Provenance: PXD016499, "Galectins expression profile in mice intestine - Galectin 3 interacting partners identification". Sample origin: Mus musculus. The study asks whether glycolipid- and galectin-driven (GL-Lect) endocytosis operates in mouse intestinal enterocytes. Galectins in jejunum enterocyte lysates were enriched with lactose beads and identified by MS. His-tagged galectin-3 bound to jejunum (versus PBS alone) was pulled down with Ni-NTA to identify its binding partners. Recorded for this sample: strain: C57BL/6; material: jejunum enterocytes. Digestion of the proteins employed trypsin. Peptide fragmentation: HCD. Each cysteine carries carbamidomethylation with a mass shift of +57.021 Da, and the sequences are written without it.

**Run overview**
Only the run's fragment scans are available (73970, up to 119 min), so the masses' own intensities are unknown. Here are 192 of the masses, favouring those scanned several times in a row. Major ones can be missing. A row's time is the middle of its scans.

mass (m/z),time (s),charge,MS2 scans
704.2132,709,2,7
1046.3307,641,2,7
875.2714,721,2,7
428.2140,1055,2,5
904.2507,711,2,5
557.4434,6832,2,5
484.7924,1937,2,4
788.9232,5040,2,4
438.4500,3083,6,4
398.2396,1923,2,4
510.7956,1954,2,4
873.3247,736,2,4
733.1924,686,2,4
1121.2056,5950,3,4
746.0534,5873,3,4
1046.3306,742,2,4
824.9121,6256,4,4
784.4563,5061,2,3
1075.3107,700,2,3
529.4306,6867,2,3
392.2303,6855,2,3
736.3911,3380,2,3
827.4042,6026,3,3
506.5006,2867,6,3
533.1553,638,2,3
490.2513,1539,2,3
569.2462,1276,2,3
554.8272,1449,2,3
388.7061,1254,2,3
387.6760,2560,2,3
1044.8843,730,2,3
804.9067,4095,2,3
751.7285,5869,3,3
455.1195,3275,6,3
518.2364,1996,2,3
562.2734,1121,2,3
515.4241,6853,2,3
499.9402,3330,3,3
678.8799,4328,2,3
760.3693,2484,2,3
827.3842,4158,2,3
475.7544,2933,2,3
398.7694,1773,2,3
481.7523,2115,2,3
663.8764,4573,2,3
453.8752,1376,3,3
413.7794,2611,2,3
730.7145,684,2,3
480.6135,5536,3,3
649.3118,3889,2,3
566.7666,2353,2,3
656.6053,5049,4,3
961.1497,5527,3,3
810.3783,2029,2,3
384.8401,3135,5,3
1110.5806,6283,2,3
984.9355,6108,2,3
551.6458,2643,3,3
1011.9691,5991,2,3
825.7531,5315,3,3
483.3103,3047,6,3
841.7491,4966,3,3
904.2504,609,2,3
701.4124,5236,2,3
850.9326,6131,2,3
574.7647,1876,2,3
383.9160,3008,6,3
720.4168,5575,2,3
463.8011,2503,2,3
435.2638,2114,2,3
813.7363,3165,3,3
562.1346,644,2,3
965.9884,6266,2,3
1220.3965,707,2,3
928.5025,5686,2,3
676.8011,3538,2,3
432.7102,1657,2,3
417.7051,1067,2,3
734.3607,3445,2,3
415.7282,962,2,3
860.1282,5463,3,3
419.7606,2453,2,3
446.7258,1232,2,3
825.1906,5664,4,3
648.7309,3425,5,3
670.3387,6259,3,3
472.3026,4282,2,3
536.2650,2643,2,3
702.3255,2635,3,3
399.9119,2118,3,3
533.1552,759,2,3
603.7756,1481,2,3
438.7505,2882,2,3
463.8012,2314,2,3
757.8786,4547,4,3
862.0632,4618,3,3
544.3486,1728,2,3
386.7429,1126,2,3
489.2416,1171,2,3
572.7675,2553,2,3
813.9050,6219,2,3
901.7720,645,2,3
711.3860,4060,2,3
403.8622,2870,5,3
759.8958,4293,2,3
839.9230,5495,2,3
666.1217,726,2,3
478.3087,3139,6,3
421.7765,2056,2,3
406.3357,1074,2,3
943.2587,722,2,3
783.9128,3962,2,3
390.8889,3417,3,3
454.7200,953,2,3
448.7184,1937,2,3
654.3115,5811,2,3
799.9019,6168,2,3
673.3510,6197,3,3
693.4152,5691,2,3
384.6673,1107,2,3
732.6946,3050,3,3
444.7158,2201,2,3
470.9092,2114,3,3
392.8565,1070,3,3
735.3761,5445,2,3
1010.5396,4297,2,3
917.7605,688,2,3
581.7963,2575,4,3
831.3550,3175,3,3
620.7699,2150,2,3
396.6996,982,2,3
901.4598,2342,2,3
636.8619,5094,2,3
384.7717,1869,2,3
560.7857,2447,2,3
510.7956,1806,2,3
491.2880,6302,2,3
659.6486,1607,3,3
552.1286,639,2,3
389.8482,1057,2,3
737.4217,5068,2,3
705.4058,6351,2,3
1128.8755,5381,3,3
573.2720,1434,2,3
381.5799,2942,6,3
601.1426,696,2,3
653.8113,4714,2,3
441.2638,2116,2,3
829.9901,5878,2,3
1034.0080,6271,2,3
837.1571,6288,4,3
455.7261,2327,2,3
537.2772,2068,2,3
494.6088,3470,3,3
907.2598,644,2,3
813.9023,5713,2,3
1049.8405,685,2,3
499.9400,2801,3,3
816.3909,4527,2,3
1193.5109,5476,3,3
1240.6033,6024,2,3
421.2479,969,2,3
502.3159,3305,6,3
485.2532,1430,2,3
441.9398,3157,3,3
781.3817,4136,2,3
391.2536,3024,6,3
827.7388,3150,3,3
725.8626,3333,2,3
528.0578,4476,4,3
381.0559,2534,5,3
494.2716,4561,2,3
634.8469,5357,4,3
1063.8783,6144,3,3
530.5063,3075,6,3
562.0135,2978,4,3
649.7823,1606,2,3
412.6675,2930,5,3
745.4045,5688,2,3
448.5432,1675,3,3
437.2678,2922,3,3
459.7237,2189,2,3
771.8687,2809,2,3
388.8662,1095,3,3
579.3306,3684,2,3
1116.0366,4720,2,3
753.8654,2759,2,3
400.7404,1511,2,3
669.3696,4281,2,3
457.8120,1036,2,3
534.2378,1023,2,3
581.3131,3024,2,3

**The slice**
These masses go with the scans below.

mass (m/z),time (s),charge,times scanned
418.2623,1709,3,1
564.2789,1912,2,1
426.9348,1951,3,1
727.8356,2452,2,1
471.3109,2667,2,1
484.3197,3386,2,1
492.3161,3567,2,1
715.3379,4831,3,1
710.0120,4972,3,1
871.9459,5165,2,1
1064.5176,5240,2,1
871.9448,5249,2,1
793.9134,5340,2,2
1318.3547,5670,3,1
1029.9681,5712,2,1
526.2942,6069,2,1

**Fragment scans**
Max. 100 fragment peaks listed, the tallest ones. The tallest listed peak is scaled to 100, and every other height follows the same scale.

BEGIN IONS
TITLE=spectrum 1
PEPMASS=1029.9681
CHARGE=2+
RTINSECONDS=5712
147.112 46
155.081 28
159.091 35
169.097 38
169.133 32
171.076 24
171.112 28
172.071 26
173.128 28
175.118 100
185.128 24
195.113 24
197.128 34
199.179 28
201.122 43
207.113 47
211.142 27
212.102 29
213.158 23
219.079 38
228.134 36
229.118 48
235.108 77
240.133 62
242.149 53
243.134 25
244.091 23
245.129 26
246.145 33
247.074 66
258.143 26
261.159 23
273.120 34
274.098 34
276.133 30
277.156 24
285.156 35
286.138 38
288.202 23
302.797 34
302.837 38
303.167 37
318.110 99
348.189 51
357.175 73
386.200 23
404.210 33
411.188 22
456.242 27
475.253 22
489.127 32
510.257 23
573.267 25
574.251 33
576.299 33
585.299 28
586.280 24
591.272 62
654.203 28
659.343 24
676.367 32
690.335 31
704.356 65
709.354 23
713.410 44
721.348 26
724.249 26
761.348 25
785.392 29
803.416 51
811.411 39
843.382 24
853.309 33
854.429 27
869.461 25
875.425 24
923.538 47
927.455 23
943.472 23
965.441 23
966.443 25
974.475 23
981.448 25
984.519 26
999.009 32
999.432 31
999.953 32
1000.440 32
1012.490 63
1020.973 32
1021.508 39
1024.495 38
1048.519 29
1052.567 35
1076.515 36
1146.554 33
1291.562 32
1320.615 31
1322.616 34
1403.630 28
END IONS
Putative IDs: {"AYLQDLVEDM[Oxidation]DFQATGNI": "almost certain"}
Annotation:
mz,ion
207.11,a2
228.13,y2-H2O
229.12,y2-NH3
235.11,b2
246.15,y2
273.12,internal TGN
285.16,y3-H2O
286.14,y3-NH3
303.17,y3
348.19,b3
357.18,internal LQD
386.20,y4-H2O
404.21,y4
456.24,internal QDLV
475.25,y5
573.27,b5-H2O
574.25,b5-NH3
585.30,y6-H2O
586.28,y6-NH3
591.27,b5
704.36,b6
803.42,b7
1020.97,precursor-H2O(2+)
1291.56,b11-H2O

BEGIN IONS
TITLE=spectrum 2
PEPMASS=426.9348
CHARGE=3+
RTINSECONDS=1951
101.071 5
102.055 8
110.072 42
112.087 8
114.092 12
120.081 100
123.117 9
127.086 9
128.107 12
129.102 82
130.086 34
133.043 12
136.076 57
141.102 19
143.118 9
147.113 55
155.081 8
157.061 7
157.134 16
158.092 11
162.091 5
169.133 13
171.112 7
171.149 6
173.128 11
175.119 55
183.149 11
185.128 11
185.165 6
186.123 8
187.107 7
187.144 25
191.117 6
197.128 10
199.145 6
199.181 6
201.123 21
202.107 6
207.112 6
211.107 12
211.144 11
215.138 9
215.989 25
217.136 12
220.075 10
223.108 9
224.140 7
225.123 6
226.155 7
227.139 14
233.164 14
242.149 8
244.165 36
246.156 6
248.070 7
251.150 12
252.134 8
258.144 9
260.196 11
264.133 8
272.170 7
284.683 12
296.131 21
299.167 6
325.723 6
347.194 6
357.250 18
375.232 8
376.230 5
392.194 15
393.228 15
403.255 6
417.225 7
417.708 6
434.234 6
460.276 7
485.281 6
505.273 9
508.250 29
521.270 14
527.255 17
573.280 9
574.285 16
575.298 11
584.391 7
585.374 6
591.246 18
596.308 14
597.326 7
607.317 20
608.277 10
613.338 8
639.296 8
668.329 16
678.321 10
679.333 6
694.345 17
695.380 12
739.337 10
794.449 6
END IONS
Putative IDs: {"[Delta:H(2)C(2)]-AGIRDGVVKPLK": "less likely"}
Annotation:
mz,ion
112.09,Imm-R-NH3
127.09,a2
129.10,y1-H2O
130.09,y1-NH3
147.11,y1
155.08,b2
260.20,y2
357.25,y3
596.31,b6
695.38,b7
794.45,b8

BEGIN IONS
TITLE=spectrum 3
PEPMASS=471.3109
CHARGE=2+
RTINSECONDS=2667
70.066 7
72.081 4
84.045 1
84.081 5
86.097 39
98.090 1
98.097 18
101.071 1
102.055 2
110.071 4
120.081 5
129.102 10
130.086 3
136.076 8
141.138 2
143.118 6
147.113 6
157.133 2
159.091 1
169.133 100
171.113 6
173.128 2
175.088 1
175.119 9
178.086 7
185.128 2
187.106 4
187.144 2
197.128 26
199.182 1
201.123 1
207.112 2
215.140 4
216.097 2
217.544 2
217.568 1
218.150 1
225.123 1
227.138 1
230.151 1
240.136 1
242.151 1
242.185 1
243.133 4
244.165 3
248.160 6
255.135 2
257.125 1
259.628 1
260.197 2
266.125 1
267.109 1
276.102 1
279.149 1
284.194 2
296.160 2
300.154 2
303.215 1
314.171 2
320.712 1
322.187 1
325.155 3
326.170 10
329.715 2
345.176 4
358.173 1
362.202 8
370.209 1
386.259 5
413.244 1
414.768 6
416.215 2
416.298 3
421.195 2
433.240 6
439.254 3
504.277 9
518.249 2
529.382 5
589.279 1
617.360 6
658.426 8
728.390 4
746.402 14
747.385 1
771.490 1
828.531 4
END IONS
Putative IDs: {"IGIEIIKR": "almost certain"}
Annotation:
mz,ion
84.05,Imm-E-H2O
84.08,Imm-K-NH3
86.10,Imm-L/I
102.06,Imm-E
143.12,a2
171.11,b2
175.12,y1
284.19,b3
300.15,internal GIE
303.22,y2
320.71,y5-H2O(2+)
329.72,y5(2+)
386.26,y6(2+)
413.24,b4
414.77,y7(2+)
416.30,y3
529.38,y4
658.43,y5
828.53,y7

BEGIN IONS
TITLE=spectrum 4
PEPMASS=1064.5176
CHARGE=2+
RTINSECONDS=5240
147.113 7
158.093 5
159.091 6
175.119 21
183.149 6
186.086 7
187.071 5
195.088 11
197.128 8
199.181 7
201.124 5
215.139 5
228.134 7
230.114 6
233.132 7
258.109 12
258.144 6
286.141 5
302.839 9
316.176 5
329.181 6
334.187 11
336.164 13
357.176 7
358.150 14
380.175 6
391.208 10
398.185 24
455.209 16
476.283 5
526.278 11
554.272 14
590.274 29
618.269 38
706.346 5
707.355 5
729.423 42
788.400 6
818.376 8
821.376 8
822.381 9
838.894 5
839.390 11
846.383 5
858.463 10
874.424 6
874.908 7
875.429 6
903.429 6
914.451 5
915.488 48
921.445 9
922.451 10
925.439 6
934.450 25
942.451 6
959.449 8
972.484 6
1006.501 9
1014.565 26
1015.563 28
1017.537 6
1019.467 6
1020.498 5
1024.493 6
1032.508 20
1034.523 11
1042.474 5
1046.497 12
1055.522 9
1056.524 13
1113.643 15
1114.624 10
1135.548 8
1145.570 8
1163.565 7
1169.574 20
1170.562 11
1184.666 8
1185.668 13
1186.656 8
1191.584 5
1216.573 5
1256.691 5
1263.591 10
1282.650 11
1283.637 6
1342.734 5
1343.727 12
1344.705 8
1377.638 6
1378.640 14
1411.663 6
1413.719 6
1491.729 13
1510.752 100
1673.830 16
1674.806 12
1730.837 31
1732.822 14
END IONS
Putative IDs: {"M[Oxidation]IHGYPMIYAFALNWER": "highly likely"}
Annotation:
mz,ion
158.09,y1-NH3
159.09,Imm-W
175.12,y1
197.13,b2-CH4SO
233.13,a2
334.19,b3-CH4SO
358.15,internal HGY
380.18,b3-H2O
391.21,b4-CH4SO
398.19,b3
455.21,b4
554.27,b5-CH4SO
590.27,a5
618.27,b5
707.36,y11(2+)
788.40,y6
925.44,y15-H2O(2+)
934.45,y15(2+)
959.45,b8
1006.50,y8
1032.51,precursor-CH4SO(2+)
1055.52,precursor-H2O(2+)
1169.57,y9
1282.65,y10
1411.66,b12
1413.72,y11
1510.75,y12
1673.83,y13
1730.84,y14
Further peaks fit a co-eluting peptide: ILTVEDHYYEGGIGEAVSAAVVGEPGVTVTR/3 at m/z 1063.54, with y4 476.28, y7 729.42, y8 858.46, y9 915.49, y10 1014.57, y12 1184.67, b10 1263.59, y14 1342.73, b12 1377.64

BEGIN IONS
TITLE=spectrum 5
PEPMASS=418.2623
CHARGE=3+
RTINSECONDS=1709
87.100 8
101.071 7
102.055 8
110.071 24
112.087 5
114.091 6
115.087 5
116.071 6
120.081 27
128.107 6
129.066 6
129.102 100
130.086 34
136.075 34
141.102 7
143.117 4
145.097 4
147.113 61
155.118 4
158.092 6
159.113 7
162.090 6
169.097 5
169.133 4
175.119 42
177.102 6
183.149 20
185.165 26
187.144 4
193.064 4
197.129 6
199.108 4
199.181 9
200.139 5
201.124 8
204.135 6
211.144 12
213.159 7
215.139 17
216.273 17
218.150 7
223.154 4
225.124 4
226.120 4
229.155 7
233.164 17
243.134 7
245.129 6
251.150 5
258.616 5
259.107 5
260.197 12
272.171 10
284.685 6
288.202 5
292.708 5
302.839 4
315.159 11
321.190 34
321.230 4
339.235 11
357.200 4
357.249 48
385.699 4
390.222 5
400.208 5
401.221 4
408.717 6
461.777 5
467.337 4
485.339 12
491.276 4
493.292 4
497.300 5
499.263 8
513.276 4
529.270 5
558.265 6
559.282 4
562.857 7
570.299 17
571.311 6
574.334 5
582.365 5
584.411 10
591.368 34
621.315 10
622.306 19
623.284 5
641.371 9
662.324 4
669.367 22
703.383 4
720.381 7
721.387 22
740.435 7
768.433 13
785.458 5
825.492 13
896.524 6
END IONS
Putative IDs: {"AGIRDGVVKPLK": "almost certain"}
Annotation:
mz,ion
101.07,a2
112.09,Imm-R-NH3
129.07,b2
129.10,y1-H2O
130.09,y1-NH3
147.11,y1
260.20,y2
292.71,y5(2+)
357.25,y3
485.34,y4
497.30,b10(2+)
513.28,b5
562.86,y10(2+)
570.30,b6
582.37,y11-H2O(2+)
584.41,y5
591.37,y11(2+)
641.37,a7
669.37,b7
740.44,a8
768.43,b8
896.52,b9

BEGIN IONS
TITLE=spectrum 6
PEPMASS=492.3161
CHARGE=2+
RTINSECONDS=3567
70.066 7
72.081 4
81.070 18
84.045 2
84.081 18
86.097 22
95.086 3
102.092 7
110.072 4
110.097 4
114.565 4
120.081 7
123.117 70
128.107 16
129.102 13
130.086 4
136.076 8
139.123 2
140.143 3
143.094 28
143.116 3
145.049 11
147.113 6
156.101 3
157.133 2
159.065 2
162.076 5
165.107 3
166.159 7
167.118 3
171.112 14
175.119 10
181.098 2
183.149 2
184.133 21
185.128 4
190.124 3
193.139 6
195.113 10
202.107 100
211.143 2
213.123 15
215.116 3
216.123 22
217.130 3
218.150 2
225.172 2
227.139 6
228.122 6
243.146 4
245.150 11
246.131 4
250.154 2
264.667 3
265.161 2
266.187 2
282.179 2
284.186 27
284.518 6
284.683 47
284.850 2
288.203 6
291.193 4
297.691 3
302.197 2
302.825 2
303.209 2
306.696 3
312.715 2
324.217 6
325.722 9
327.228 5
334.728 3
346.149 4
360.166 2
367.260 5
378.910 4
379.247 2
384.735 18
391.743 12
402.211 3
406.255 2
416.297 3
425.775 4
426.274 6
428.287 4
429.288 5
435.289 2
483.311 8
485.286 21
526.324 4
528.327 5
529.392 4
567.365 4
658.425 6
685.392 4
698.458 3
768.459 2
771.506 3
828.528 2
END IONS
Putative IDs: {"[Acetyl]-IGIEIIKR": "less likely"}
Annotation:
mz,ion
84.05,Imm-E-H2O
84.08,Imm-K-NH3
86.10,Imm-L/I
128.11,a1
156.10,b1
175.12,y1
185.13,a2
195.11,b2-H2O
213.12,b2
303.21,y2
406.26,y7-NH3(2+)
416.30,y3
483.31,precursor-H2O(2+)
658.43,y5
771.51,y6
828.53,y7

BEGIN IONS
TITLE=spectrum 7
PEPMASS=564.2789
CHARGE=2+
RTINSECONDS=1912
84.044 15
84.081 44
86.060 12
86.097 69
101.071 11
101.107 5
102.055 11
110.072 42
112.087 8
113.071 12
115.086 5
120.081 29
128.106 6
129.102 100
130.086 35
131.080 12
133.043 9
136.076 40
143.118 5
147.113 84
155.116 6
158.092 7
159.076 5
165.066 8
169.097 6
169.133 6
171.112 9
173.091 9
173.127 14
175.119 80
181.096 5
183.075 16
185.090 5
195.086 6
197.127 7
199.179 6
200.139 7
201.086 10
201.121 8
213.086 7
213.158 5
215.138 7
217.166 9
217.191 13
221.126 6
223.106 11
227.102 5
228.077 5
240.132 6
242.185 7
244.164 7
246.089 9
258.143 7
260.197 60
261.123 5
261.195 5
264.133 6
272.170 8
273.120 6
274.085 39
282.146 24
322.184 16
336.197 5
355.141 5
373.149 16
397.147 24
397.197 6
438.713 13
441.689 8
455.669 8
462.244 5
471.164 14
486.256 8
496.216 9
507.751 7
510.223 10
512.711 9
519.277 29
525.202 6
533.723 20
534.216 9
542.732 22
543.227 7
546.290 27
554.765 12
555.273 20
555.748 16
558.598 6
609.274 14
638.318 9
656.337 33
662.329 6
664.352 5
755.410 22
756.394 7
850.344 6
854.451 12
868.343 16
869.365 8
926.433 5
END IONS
Putative IDs: {"[Acetyl]-ACVVHGSDLK": "highly likely"}
Annotation:
mz,ion
84.08,Imm-K-NH3
86.06,a1
86.10,Imm-L/I
101.11,Imm-K
110.07,Imm-H
129.10,y1-H2O
130.09,y1-NH3
133.04,Imm-C(cam)
147.11,y1
242.19,y2-H2O
246.09,a2
260.20,y2
274.09,b2
355.14,b3-H2O
373.15,b3
397.15,internal HGSD
507.75,y9(2+)
519.28,y5
555.27,precursor-H2O(2+)
609.27,b5
638.32,y6-H2O
656.34,y6
755.41,y7
850.34,b8-H2O

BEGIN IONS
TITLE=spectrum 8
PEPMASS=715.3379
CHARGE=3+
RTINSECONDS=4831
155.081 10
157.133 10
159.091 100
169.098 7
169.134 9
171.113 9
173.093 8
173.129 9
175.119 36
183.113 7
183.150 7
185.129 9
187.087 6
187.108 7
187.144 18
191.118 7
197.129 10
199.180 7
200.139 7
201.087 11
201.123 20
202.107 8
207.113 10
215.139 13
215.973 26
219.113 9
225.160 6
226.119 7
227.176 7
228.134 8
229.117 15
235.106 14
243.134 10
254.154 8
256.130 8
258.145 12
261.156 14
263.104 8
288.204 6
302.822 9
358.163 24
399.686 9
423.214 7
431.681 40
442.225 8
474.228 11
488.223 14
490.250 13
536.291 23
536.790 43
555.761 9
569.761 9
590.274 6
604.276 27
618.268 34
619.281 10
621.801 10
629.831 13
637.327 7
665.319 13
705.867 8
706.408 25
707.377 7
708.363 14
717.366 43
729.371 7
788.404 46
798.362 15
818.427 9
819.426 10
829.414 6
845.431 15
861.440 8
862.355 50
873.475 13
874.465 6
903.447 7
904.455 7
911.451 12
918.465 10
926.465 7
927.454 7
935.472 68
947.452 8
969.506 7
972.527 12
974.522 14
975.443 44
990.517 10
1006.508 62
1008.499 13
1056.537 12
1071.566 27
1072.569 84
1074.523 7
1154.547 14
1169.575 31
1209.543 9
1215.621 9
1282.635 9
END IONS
Against scan 4, the neutral mass is about 15.97 Da heavier. Shared peaks include scan 4's b5, y1, y6, y8 and y9.
Putative IDs: {"M[Oxidation]IHGYPM[Oxidation]IYAFALNWER": "highly likely"}
Annotation:
mz,ion
157.13,internal AL-CO
159.09,Imm-W
175.12,y1
185.13,internal AL
191.12,internal AF-CO
197.13,b2-CH4SO
200.14,internal LN-CO
207.11,internal YA-CO
219.11,internal AF
228.13,internal LN
235.11,internal YA
358.16,b6(2+)
431.68,b7(2+)
488.22,b8(2+)
569.76,b9(2+)
590.27,a5
604.28,y4
618.27,b5
717.37,y5
788.40,y6
798.36,b7-CH4SO
862.36,b7
935.47,y7
947.45,a8
975.44,b8
1006.51,y8
1169.58,y9
1209.54,b10

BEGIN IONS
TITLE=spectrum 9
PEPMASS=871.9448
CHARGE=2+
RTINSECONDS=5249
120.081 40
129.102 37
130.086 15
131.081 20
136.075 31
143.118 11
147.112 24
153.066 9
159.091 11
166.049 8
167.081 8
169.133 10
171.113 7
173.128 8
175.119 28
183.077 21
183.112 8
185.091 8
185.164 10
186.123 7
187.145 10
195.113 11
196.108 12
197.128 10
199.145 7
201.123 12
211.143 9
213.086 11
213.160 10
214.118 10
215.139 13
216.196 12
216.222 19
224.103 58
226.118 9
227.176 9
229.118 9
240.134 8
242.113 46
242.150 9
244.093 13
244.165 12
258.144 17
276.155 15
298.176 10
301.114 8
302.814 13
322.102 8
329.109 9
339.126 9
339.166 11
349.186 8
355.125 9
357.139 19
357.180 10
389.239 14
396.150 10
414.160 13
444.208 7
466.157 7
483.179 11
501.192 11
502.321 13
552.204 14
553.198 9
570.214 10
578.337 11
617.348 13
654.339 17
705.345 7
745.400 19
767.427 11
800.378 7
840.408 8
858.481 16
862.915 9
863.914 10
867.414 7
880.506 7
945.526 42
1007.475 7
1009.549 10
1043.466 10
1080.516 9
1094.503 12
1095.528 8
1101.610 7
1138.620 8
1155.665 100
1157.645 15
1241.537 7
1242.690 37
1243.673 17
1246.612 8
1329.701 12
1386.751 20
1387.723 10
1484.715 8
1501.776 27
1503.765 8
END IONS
Putative IDs: {"[Acetyl]-AQDGSSPLSLQDLIEK": "more likely than not"}
Annotation:
mz,ion
129.10,y1-H2O
130.09,y1-NH3
147.11,y1
167.08,internal SP-H2O
173.13,internal LS-CO
183.11,internal LS-H2O
185.09,internal SP
201.12,internal LS
211.14,internal PL
214.12,a2
224.10,b2-H2O
227.18,internal LI
229.12,internal DL
242.11,b2
242.15,internal LQ
244.09,internal QD
258.14,y2-H2O
276.16,y2
298.18,internal SPL
301.11,internal QDG
339.13,b3-H2O
357.14,b3
389.24,y3
396.15,b4-H2O
414.16,b4
444.21,internal SLQD
483.18,b5-H2O
501.19,b5
502.32,y4
570.21,b6-H2O
578.34,y10(2+)
617.35,y5
745.40,y6
858.48,y7
945.53,y8
1138.62,y10-NH3
1155.67,y10
1242.69,y11
1386.75,y13
1501.78,y14

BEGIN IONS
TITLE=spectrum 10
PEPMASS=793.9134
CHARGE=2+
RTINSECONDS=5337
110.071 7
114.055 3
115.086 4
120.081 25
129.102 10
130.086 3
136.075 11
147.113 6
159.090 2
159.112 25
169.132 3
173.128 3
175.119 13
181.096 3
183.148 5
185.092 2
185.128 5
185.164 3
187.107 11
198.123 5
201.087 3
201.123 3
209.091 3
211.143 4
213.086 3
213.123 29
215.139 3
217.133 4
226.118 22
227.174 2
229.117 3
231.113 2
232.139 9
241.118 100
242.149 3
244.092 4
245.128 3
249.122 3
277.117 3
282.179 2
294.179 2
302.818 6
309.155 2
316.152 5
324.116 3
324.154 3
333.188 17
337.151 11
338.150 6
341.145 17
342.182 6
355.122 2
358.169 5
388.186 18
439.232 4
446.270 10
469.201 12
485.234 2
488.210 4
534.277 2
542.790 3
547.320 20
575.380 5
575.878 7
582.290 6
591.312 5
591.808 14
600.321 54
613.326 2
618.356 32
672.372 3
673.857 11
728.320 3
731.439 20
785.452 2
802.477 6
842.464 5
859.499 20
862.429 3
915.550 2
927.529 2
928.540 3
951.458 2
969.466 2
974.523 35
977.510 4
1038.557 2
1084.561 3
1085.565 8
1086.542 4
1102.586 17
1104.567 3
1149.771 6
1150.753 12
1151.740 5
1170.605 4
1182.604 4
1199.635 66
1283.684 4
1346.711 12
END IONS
Putative IDs: {"[Delta:H(2)C(2)]-VDFPQDQLATLTGR": "highly likely"}
Annotation:
mz,ion
120.08,Imm-F
175.12,y1
185.13,internal LA
198.12,internal PQ-CO
213.12,a2
215.14,internal TL
217.13,internal FP-CO
226.12,internal PQ
232.14,y2
241.12,b2
242.15,internal QL
244.09,internal QD
245.13,internal FP
333.19,y3
341.15,internal PQD
388.19,b3
446.27,y4
469.20,internal PQDQ
485.23,b4
488.21,internal DFPQ
542.79,y10-H2O(2+)
547.32,y5
582.29,internal PQDQL
591.31,y11-H2O(2+)
591.81,y11-NH3(2+)
600.32,y11(2+)
618.36,y6
673.86,y12(2+)
728.32,b6
731.44,y7
842.46,y8-NH3
859.50,y8
951.46,b8-H2O
969.47,b8
974.52,y9
1085.57,y10-NH3
1102.59,y10
1182.60,y11-NH3
1199.64,y11
1346.71,y12

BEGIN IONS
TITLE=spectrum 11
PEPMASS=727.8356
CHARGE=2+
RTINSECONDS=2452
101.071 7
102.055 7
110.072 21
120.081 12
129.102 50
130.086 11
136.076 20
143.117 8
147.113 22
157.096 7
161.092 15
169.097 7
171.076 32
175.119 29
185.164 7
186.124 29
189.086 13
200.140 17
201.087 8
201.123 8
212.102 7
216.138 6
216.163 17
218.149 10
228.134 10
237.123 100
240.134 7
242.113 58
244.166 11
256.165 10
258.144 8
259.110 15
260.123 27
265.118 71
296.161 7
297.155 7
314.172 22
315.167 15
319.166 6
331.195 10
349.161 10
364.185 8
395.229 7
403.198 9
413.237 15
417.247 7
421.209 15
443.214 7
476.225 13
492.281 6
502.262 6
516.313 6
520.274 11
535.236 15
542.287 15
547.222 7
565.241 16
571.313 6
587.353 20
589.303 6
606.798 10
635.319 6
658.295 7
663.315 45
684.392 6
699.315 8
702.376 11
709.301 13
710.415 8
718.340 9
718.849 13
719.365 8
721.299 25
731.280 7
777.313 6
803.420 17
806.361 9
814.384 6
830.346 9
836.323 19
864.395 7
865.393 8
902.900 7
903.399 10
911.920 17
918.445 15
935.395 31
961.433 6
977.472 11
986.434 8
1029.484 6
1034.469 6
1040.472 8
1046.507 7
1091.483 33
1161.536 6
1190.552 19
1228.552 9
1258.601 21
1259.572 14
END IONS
Putative IDs: {"TYVGVVDGEKEGDS": "almost certain"}
Annotation:
mz,ion
102.06,Imm-E
136.08,Imm-Y
237.12,a2
256.17,internal VGV
265.12,b2
297.16,internal GEK-H2O
314.17,internal VVD
315.17,internal GEK
364.19,b3
403.20,b4-H2O
421.21,b4
492.28,a5
502.26,b5-H2O
520.27,b5
535.24,y5
721.30,y7
836.32,y8
935.40,y9
1034.47,y10
1091.48,y11
1190.55,y12

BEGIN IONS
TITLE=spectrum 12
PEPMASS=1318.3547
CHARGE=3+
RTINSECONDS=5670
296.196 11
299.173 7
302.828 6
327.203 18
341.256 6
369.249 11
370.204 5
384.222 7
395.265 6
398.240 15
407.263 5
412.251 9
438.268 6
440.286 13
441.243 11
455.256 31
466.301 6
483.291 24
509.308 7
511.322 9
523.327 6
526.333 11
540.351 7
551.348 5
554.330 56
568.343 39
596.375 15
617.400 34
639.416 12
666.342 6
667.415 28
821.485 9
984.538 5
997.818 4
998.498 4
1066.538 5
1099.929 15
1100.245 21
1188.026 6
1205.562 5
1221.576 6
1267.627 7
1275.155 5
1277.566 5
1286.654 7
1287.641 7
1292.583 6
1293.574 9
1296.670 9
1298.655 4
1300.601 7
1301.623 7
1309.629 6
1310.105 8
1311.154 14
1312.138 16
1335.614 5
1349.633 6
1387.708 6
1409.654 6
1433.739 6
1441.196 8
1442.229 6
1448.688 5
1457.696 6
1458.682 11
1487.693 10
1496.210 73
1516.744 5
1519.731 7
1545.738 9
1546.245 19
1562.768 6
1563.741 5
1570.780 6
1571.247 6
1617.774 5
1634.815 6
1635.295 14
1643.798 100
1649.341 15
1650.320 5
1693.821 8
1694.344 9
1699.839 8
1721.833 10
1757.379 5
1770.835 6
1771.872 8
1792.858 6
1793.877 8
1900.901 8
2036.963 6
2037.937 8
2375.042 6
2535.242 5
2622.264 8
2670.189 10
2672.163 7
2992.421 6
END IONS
Putative IDs: {"AIAIAAGVPVVPGTDSPISSLHEAHEFSNTYGFPIIFK": "highly likely"}
Annotation:
mz,ion
296.20,internal VPV
299.17,internal AAGV
327.20,internal AIAA
341.26,a4
369.25,b4
395.27,internal VPVV
407.26,y3
440.29,b5
511.32,b6
540.35,a7
568.34,b7
617.40,y5
639.42,a8
667.42,b8
821.49,y7
984.54,y8
1066.54,y18-H2O(2+)
1267.63,y22(2+)
1286.65,y11
1311.15,y23(2+)
1433.74,y12
1487.69,y27-NH3(2+)
1496.21,y27(2+)
1545.74,y28(2+)
1546.25,y28(2+) M+1
1562.77,y13
1634.82,y30-H2O(2+)
1635.30,y30-NH3(2+)
1643.80,y30(2+)
1699.84,y14
1721.83,y32(2+)
1757.38,y33(2+)
2036.96,y17

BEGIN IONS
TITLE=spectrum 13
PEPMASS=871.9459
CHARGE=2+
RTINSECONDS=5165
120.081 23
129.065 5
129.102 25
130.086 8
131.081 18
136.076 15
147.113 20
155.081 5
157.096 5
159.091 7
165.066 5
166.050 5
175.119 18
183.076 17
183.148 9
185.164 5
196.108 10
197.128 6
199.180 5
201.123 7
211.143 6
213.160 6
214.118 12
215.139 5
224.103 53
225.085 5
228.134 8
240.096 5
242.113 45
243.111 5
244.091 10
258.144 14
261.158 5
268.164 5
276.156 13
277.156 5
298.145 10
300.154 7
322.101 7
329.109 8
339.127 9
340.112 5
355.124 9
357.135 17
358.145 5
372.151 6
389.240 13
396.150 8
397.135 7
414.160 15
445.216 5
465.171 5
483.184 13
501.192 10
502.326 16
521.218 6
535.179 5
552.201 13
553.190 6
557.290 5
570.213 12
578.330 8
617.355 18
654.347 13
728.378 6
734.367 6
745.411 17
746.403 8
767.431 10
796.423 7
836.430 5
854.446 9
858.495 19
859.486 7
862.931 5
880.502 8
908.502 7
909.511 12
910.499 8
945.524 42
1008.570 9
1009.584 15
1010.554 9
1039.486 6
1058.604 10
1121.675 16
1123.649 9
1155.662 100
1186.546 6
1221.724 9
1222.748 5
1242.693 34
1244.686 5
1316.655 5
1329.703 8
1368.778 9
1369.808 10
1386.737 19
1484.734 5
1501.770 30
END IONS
Putative IDs: no peptide assigned

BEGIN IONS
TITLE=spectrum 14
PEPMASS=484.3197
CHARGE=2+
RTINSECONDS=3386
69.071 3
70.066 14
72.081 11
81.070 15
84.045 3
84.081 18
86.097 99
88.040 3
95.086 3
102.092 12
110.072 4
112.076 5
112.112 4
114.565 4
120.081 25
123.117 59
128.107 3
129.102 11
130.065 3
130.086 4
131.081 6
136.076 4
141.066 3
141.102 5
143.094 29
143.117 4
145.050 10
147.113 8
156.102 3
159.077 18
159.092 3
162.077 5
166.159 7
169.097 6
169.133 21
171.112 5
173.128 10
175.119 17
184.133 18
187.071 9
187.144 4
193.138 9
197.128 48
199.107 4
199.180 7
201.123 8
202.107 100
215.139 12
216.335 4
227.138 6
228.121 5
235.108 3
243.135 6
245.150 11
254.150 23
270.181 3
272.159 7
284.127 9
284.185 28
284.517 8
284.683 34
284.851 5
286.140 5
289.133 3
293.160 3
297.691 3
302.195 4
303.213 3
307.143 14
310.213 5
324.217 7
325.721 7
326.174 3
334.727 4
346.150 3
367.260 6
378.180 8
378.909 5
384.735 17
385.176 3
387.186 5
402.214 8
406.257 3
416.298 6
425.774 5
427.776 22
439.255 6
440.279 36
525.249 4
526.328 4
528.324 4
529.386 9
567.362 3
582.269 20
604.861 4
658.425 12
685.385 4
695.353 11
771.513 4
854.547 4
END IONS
Putative IDs: no reliable match

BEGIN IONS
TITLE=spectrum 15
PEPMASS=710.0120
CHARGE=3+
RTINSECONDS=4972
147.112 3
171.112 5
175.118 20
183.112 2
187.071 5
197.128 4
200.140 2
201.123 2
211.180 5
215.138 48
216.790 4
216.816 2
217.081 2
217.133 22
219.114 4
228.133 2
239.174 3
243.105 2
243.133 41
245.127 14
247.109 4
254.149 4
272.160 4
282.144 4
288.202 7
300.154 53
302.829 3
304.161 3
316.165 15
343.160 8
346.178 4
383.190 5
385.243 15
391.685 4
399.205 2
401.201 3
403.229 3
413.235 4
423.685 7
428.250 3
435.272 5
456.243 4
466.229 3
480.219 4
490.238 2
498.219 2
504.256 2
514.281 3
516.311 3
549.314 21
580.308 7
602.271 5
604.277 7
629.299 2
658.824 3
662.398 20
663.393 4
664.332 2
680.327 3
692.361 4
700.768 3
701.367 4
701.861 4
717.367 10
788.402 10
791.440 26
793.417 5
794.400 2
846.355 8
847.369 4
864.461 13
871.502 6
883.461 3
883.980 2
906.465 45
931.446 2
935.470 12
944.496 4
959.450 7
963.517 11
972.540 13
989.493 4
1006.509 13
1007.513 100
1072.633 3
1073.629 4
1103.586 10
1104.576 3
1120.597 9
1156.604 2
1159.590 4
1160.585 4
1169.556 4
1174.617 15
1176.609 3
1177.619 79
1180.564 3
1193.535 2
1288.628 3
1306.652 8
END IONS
Same neutral mass as scan 4, in a different charge state, but 4 min earlier. A modification may sit on another residue here, which would move the fragments between the two sites. Recurring here: that scan's b8, y1, y6, y8 and y9.
Putative IDs: {"MIHGYPM[Oxidation]IYAFALNWER": "almost certain"}
Annotation:
mz,ion
175.12,y1
217.13,a2
245.13,b2
304.16,y2
423.69,b7(2+)
480.22,b8(2+)
490.24,y3
602.27,b5
604.28,y4
717.37,y5
788.40,y6
846.36,b7
931.45,a8
935.47,y7
959.45,b8
989.49,y8-NH3
1006.51,y8
1169.56,y9
1193.54,b10
Further peaks fit a co-eluting peptide: LEGLTDEINFLR/2 at m/z 710.38, with b2 243.13, y2 288.20, b3 300.15, b4 413.24, y3 435.27, b5 514.28, y4 549.31, y5 662.40, y6 791.44, y7 906.47, y8 1007.51, y9 1120.60, y10 1177.62, y11 1306.65

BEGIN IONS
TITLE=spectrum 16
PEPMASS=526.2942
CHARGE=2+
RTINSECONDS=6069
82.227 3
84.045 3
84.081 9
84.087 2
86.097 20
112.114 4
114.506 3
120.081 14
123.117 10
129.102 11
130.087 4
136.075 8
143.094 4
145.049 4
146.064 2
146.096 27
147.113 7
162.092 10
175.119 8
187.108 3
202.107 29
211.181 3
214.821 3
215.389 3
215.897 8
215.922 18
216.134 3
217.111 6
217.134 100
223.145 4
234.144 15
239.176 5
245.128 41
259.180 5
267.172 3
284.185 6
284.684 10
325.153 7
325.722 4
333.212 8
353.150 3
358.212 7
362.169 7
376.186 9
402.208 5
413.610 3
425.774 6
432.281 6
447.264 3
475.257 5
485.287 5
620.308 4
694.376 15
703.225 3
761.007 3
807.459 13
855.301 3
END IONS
Putative IDs: {"[Delta:H(2)C(2)]-AFLFDVVSK": "highly likely"}
Annotation:
mz,ion
84.08,Imm-K-NH3
86.10,Imm-L/I
120.08,Imm-F
129.10,y1-H2O
130.09,y1-NH3
147.11,y1
187.11,internal VS
216.13,y2-H2O
217.13,a2
234.14,y2
245.13,b2
333.21,y3
358.21,b3
362.17,internal FDV
376.19,internal LFD
432.28,y4
475.26,internal LFDV
620.31,b5
694.38,y6
807.46,y7

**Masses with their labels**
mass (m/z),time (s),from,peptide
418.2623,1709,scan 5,AGIRDGVVKPLK
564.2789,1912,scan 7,[Acetyl]-ACVVHGSDLK
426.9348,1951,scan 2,[Delta:H(2)C(2)]-AGIRDGVVKPLK (only a guess)
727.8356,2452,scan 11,TYVGVVDGEKEGDS
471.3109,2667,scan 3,IGIEIIKR
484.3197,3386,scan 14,unknown
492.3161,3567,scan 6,[Acetyl]-IGIEIIKR (only a guess)
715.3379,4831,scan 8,M[Oxidation]IHGYPM[Oxidation]IYAFALNWER
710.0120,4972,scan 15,MIHGYPM[Oxidation]IYAFALNWER
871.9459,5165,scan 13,unknown
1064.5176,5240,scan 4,M[Oxidation]IHGYPMIYAFALNWER
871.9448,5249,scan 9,[Acetyl]-AQDGSSPLSLQDLIEK (uncertain)
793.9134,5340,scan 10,[Delta:H(2)C(2)]-VDFPQDQLATLTGR
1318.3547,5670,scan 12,AIAIAAGVPVVPGTDSPISSLHEAHEFSNTYGFPIIFK
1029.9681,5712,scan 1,AYLQDLVEDM[Oxidation]DFQATGNI
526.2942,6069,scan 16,[Delta:H(2)C(2)]-AFLFDVVSK